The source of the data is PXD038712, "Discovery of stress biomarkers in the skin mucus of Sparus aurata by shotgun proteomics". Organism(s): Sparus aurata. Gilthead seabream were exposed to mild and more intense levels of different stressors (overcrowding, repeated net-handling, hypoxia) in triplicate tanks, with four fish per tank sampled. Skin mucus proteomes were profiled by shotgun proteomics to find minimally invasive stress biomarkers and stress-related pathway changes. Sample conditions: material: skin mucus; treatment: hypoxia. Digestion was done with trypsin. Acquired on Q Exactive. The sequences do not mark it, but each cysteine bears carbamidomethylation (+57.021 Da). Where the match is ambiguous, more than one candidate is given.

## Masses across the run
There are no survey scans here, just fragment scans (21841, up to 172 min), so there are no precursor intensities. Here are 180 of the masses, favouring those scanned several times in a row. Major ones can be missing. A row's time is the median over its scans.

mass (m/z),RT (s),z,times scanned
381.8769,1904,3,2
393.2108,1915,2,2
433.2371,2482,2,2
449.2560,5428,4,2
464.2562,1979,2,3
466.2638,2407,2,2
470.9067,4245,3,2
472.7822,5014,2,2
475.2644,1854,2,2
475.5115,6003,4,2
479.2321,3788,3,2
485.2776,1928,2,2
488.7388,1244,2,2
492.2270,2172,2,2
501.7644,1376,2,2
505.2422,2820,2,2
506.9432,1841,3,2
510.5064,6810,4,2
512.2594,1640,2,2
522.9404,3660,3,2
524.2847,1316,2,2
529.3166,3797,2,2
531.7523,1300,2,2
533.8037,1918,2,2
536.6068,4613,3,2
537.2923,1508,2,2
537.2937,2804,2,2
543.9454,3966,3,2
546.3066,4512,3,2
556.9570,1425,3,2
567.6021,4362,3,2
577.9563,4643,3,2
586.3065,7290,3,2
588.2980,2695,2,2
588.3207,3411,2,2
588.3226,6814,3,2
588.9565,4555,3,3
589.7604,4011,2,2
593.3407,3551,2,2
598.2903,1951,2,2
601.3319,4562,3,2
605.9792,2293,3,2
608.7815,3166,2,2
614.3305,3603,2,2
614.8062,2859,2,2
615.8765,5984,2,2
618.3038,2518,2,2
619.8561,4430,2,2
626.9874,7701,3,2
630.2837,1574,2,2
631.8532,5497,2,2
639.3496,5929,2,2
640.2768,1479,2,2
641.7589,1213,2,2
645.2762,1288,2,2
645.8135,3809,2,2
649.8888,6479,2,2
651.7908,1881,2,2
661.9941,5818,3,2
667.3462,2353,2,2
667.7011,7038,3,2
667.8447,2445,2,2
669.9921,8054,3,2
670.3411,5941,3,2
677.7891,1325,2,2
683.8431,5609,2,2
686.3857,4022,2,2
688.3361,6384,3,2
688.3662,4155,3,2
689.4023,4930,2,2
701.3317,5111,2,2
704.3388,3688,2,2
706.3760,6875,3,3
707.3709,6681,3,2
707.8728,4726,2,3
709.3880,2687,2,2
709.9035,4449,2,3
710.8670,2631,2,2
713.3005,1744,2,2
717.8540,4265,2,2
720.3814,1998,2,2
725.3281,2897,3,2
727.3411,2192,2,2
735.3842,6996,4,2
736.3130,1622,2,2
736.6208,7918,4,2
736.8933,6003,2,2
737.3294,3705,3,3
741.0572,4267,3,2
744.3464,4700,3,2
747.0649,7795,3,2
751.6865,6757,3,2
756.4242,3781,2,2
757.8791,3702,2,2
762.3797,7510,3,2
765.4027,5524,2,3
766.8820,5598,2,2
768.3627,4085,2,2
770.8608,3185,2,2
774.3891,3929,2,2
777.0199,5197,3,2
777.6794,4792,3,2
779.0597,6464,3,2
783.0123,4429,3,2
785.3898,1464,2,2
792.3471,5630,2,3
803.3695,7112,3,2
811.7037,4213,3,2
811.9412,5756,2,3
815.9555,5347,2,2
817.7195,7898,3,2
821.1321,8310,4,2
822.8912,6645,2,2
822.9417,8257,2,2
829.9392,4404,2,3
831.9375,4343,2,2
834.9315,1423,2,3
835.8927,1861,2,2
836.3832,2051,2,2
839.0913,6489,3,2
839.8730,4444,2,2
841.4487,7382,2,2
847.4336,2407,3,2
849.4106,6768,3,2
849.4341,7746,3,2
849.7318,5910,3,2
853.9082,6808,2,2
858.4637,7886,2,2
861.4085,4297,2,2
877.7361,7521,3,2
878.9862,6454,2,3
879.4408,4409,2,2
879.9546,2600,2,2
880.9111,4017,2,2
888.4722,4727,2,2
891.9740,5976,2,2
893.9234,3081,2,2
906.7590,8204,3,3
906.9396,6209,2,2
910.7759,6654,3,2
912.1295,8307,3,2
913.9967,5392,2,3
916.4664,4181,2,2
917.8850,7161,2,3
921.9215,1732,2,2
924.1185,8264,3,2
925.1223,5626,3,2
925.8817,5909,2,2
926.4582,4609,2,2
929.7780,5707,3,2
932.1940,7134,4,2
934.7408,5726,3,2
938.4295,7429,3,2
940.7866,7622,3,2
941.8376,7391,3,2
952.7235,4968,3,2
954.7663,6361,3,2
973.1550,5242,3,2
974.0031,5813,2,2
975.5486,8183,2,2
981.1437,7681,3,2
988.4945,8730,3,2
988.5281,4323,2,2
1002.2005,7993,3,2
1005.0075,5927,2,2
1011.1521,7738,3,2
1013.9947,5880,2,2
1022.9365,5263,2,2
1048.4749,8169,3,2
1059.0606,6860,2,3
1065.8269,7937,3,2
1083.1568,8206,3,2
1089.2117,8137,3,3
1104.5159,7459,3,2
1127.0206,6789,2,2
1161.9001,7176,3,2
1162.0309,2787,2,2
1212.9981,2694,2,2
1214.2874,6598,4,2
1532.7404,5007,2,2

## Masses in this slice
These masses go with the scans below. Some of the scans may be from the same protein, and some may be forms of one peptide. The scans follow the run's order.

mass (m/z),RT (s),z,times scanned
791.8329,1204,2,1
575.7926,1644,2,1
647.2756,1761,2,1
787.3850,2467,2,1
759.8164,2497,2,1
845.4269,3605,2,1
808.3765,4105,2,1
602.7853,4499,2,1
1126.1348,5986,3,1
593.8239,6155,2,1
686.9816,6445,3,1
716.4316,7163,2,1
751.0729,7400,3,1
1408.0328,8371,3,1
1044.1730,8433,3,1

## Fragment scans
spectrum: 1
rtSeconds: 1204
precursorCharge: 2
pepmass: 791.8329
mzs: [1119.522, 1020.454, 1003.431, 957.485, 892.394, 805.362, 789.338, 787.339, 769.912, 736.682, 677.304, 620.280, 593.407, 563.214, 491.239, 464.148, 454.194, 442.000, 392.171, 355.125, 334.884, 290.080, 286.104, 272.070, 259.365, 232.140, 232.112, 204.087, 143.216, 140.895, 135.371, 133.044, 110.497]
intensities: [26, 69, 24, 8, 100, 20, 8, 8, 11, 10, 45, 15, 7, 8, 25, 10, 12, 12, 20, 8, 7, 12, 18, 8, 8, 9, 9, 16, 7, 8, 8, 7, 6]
First choice: SSECVQSQGEVCGR
Probability: 0.99
Alternative assignments: none close
Source protein: AIG1-type G domain-containing protein (LOC115581333, A0A671UDH9)
Ions assigned: 232.140 y2, 392.171 y3, 491.239 y4, 620.280 y5, 677.304 y6, 805.362 y7, 892.394 y8, 1020.454 y9, 1119.522 y10, 464.148 b4, 563.214 b5, 1003.431 y9-NH3, 286.104 b3-H2O, 272.070 int(EC-H2O), 290.080 int(EC), 133.044 immonium C(cam)

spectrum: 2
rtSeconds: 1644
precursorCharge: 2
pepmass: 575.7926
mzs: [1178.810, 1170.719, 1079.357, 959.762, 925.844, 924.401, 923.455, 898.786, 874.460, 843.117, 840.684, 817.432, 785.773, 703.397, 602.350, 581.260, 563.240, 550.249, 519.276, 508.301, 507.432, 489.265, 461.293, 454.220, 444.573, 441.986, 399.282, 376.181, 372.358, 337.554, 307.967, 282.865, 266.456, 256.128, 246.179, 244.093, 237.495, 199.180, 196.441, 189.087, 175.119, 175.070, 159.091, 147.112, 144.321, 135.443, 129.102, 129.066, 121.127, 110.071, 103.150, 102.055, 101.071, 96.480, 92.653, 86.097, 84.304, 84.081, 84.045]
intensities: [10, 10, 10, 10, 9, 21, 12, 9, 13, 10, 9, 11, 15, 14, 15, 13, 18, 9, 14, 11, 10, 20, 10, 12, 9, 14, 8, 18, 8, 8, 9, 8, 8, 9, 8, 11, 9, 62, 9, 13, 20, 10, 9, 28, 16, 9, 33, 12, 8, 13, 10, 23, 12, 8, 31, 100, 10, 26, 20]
First choice: SSTGNTILGGDK with an M+1 precursor
Probability: 0.99
Alternative assignments: none close
Source protein: a variant or close relative of AIG1-type G domain-containing protein (LOC115581333, A0A671UDH9)
Ions assigned: 147.112 y1, 376.181 y4, 489.265 y5, 602.350 y6, 703.397 y7, 817.432 y8, 874.460 y9, 175.070 b2, 129.102 y1-H2O, 84.081 immonium K-NH3, 86.097 immonium L/I

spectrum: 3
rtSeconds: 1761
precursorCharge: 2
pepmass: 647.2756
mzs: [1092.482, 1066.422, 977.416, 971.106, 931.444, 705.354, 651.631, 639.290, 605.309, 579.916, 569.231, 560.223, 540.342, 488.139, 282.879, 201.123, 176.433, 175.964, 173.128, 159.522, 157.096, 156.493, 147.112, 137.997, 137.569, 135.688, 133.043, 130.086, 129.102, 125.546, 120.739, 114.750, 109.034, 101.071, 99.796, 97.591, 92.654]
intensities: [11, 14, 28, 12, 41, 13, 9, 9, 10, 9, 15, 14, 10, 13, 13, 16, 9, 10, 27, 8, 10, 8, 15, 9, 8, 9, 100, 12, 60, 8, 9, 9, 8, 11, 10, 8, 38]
First choice: GVCPDCDITEK
Probability: 0.90
Alternative assignments: none close
Source protein: Fc gamma binding protein (FCGBP, A0A671TVG4)
Ions assigned: 147.112 y1, 605.309 y5, 977.416 y8, 569.231 y9(2+), 157.096 b2, 130.086 y1-NH3, 560.223 y9-H2O(2+), 129.102 a2, 488.139 int(PDCD), 133.043 immonium C(cam)

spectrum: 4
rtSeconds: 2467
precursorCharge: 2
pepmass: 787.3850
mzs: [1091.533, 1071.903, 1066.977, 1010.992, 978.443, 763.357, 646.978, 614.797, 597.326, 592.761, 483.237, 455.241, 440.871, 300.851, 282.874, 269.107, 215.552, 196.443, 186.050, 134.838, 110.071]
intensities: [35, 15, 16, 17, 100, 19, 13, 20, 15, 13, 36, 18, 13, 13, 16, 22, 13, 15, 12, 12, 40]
First choice: LTMHISQSDAESVR
Probability: 0.90
Alternative assignments: none close
Source protein: protein-arginine deiminase (PADI1, A0A671YIK1)
Ions assigned: 763.357 y7, 978.443 y9, 1091.533 y10, 614.797 y11(2+), 483.237 b4, 455.241 a4, 269.107 int(MH), 110.071 immonium H

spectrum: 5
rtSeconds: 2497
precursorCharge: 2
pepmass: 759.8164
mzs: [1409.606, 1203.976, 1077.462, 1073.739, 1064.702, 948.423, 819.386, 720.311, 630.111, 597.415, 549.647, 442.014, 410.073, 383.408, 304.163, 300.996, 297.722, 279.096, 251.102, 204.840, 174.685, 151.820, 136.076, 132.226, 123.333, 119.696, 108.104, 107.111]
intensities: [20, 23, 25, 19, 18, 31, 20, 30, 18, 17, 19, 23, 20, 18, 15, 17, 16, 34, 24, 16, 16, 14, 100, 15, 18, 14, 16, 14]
First choice: YDYEEVDSDAANK
Probability: 0.90
Alternative assignments: none close
Source protein: Phosphoglucomutase 1 (efcab7, A0A671W698)
Ions assigned: 720.311 y7, 819.386 y8, 948.423 y9, 1077.462 y10, 279.096 b2, 251.102 a2, 136.076 immonium Y

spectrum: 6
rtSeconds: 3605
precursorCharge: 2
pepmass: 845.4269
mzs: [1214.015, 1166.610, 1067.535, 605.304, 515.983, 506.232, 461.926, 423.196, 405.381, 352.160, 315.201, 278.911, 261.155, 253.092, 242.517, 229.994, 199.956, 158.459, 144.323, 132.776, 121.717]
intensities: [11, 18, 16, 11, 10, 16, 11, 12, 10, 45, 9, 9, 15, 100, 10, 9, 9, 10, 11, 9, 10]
First choice: DHVATVVSTLNYENK
Probability: 0.90
Alternative assignments: none close
Source protein: von Willebrand factor A domain-containing protein 5A-like (LOC115566878, A0A671W736)
Ions assigned: 261.155 y2, 1067.535 y9, 1166.610 y10, 253.092 b2, 352.160 b3, 423.196 b4, 506.232 b5-H2O, 605.304 b6-H2O

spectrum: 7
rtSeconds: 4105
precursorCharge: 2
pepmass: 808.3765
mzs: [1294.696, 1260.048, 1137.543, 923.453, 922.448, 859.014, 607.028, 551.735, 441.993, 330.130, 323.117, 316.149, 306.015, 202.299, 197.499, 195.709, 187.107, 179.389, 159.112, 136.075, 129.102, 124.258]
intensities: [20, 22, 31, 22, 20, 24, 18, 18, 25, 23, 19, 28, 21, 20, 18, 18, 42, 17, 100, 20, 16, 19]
First choice: SVEYSQTTMEEALK
Probability: 0.90
Alternative assignments: none close
Source protein: a variant or close relative of von Willebrand factor A domain-containing protein 5A-like (LOC115566878, A0A671W736)
Ions assigned: 922.448 y8, 1137.543 y10, 187.107 b2, 316.149 b3, 129.102 y1-H2O, 159.112 a2, 330.130 int(EEA), 136.075 immonium Y, 923.453 y8 13C

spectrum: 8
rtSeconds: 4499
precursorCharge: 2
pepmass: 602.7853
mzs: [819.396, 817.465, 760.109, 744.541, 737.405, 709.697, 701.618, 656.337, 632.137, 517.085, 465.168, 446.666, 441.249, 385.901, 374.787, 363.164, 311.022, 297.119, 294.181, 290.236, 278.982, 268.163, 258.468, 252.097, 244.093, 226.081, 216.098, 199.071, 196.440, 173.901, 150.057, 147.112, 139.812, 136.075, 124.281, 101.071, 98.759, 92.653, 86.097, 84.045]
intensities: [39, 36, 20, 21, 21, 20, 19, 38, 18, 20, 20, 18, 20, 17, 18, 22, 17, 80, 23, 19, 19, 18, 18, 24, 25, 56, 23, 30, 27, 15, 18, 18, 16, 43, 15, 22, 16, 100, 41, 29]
First choice: ENAAYSQFFK
Probability: 0.99
Alternative assignments: none close
Source protein: Desmoplakin (DSP, A0A671Y523)
Ions assigned: 147.112 y1, 294.181 y2, 441.249 y3, 656.337 y5, 819.396 y6, 244.093 b2, 226.081 b2-H2O, 297.119 b3-H2O, 216.098 a2, 363.164 int(SQF), 84.045 immonium E-H2O, 101.071 immonium Q, 136.075 immonium Y

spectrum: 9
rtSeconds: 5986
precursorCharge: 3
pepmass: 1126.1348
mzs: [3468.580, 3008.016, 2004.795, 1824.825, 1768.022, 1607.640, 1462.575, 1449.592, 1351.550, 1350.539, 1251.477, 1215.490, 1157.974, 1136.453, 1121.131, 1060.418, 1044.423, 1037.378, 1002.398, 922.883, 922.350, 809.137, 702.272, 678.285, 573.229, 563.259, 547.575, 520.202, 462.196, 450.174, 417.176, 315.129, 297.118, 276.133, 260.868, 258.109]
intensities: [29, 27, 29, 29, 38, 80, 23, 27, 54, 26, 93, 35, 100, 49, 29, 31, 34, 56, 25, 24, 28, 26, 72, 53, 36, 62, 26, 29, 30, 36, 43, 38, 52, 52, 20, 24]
First choice: QADFQEIDDPVDCHVEQVDVDEDDICDR
Probability: 0.99
Alternative assignments: none close
Source protein: Calpain-2 catalytic subunit (LOC115597147, A0A671YMV5)
Ions assigned: 450.174 y3, 563.259 y4, 678.285 y5, 922.350 y7, 1037.378 y8, 1136.453 y9, 1251.477 y10, 1350.539 y11, 1607.640 y13, 1002.398 y16(2+), 1157.974 y19(2+), 1215.490 y20(2+), 315.129 b3, 462.196 b4, 1449.592 y24-NH3(2+), 297.118 b3-H2O, 573.229 b5-NH3, 702.272 b6-NH3, 1044.423 b9-H2O, 258.109 int(QE), 276.133 int(FQ), 520.202 int(DFQE)

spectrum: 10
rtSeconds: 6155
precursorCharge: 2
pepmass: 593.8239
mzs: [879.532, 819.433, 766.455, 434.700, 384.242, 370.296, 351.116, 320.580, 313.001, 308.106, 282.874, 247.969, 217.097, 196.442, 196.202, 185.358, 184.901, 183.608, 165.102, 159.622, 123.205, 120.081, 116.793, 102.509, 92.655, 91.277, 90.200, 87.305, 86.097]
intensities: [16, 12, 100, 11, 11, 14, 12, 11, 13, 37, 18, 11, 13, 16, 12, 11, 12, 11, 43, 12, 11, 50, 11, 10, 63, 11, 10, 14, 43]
First choice: FCLPAVLNPR
Probability: 0.60
Alternative assignments: none of these, 0.40
Source protein: von Willebrand factor A domain-containing protein 5A-like (LOC115566878, A0A671W736), if the peptide is right
Ions assigned: 766.455 y7, 879.532 y8, 308.106 b2, 86.097 immonium L/I, 120.081 immonium F

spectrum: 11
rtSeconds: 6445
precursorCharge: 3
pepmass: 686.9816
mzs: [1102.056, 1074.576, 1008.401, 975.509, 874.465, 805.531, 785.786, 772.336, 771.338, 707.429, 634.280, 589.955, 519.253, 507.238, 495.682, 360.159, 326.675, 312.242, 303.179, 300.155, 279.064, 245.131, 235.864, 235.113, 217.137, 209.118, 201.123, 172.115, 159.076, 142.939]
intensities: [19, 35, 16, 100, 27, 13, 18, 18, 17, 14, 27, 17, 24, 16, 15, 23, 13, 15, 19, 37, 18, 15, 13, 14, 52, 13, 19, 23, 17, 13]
First choice: MIDLESDLEELHDSEQR
Probability: 0.90
Alternative assignments: none close
Source protein: Myosin tail domain-containing protein (LOC115593208, A0A671VLB5)
Ions assigned: 303.179 y2, 519.253 y4, 634.280 y5, 771.338 y6, 507.238 y8(2+), 245.131 b2, 360.159 b3, 217.137 a2

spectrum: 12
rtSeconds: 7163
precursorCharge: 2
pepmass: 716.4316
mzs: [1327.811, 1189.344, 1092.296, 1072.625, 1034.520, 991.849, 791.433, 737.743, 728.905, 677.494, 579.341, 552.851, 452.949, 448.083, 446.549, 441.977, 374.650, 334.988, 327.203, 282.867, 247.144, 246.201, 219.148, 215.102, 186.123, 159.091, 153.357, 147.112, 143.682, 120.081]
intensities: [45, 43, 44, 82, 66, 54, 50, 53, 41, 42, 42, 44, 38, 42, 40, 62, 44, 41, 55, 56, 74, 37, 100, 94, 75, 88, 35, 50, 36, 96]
First choice: unknown

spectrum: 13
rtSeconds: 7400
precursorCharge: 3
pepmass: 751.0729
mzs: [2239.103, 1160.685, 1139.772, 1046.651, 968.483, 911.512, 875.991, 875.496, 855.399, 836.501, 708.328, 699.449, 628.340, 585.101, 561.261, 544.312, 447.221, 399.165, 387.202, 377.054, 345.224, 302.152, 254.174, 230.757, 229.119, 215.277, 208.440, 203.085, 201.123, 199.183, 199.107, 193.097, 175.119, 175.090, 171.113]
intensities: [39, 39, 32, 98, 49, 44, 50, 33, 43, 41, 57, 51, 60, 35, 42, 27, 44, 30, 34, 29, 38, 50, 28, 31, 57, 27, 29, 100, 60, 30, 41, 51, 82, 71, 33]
First choice: MAVEAAGFSLNNPLHQIIVAR
Probability: 0.90
Alternative assignments: none close
Source protein: Calpain-2 catalytic subunit (LOC115597147, A0A671YMV5)
Ions assigned: 175.119 y1, 345.224 y3, 699.449 y6, 836.501 y7, 1046.651 y9, 1160.685 y10, 875.496 y16(2+), 203.085 b2, 302.152 b3, 175.090 a2, 875.991 y16(2+) 13C

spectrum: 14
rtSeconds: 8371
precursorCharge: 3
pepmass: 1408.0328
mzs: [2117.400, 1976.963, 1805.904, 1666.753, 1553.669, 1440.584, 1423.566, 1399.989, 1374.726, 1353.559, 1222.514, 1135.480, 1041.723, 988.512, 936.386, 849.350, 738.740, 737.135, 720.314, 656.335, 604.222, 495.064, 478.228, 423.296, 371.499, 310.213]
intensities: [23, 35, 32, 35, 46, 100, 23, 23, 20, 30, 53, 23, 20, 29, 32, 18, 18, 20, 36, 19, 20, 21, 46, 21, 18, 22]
First choice: YNISPQ(+0.98)PRETAHLSPIPLSGSPVLLISMSQASETENDNK
Probability: 0.45
Alternative assignments: YN(+0.98)ISPQPRETAHLSPIPLSGSPVLLISMSQASETENDNK, 0.35; none of these, 0.20
Source protein: protein-arginine deiminase (PADI1, A0A671YIK1)
Ions assigned, assuming the first: 720.314 y6, 849.350 y7, 936.386 y8, 1135.480 y10, 1222.514 y11, 1353.559 y12, 1440.584 y13, 1553.669 y14, 1666.753 y15, 478.228 b4, 1805.904 b16, 1423.566 y13-NH3, 310.213 int(PVL), 423.296 int(PVLL)

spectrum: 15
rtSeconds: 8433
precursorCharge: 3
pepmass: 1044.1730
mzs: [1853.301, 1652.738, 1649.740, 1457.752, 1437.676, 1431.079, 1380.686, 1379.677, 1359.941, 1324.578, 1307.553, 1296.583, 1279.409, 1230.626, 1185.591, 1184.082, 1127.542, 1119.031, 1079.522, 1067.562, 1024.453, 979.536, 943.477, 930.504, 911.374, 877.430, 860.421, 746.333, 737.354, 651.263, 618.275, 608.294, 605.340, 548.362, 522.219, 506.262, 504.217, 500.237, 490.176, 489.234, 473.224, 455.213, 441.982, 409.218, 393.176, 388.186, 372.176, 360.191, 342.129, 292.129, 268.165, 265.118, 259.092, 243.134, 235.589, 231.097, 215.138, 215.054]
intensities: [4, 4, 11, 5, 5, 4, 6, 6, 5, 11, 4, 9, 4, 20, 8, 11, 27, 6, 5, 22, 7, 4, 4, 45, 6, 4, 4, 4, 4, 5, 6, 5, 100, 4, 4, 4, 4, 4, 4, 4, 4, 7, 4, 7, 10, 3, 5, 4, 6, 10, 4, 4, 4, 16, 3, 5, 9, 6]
First choice: IEETYQLPTCSGFFNIYHPLDPVAYR
Probability: 0.90
Alternative assignments: none close
Source protein: SEC23 interacting protein (SEC23IP, A0A671XRP5)
Ions assigned: 409.218 y3, 605.340 y5, 930.504 y8, 1067.562 y9, 1230.626 y10, 1457.752 y12, 1127.542 y19(2+), 1184.082 y20(2+), 243.134 b2, 372.176 b3, 473.224 b4, 877.430 b7, 1119.031 y19-NH3(2+), 455.213 b4-H2O, 618.275 b5-H2O, 746.333 b6-H2O, 215.138 a2, 231.097 int(ET), 259.092 int(EE), 265.118 int(TY), 268.165 int(PVA), 292.129 int(YQ), 393.176 int(TYQ), 506.262 int(TYQL), 522.219 int(ETYQ)

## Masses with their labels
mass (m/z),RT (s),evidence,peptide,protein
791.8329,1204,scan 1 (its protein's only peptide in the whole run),SSECVQSQGEVCGR,AIG1-type G domain-containing protein (A0A671UDH9) (rests on one peptide)
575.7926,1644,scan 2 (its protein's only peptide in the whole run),SSTGNTILGGDK with an M+1 precursor,a variant or close relative of AIG1-type G domain-containing protein (A0A671UDH9) (rests on one peptide)
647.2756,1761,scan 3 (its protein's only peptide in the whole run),GVCPDCDITEK,FCGBP (rests on one peptide)
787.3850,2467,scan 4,LTMHISQSDAESVR,PADI1
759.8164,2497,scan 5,YDYEEVDSDAANK,efcab7
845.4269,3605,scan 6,DHVATVVSTLNYENK,von Willebrand factor A domain-containing protein 5A-like (A0A671W736)
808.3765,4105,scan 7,SVEYSQTTMEEALK,a variant or close relative of von Willebrand factor A domain-containing protein 5A-like (A0A671W736)
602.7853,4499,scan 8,ENAAYSQFFK,DSP
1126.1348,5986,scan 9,QADFQEIDDPVDCHVEQVDVDEDDICDR,Calpain-2 catalytic subunit (A0A671YMV5)
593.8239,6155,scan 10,FCLPAVLNPR (uncertain),"von Willebrand factor A domain-containing protein 5A-like (A0A671W736), if the peptide is right"
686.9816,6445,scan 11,MIDLESDLEELHDSEQR,Myosin tail domain-containing protein (A0A671VLB5)
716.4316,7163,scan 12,not assigned,-
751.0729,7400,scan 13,MAVEAAGFSLNNPLHQIIVAR,Calpain-2 catalytic subunit (A0A671YMV5)
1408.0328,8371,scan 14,YNISPQ(+0.98)PRETAHLSPIPLSGSPVLLISMSQASETENDNK (uncertain),PADI1
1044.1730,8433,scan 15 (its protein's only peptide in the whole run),IEETYQLPTCSGFFNIYHPLDPVAYR,SEC23IP (rests on one peptide)

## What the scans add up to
- Scans 1 and 2: 2 peptides of AIG1-type G domain-containing protein (LOC115581333, A0A671UDH9) or of its close relatives.
- Scans 4 and 14: 2 peptides of protein-arginine deiminase (PADI1, A0A671YIK1). These scans cover residues 71-109 and 216-229 of its 696 residues.
- Scans 6 and 7: 2 peptides of von Willebrand factor A domain-containing protein 5A-like (LOC115566878, A0A671W736) or of its close relatives. Scan 10 may belong here too.
- Scans 9 and 13: 2 peptides of Calpain-2 catalytic subunit (LOC115597147, A0A671YMV5). These scans cover residues 506-533 and 629-649 of its 700 residues.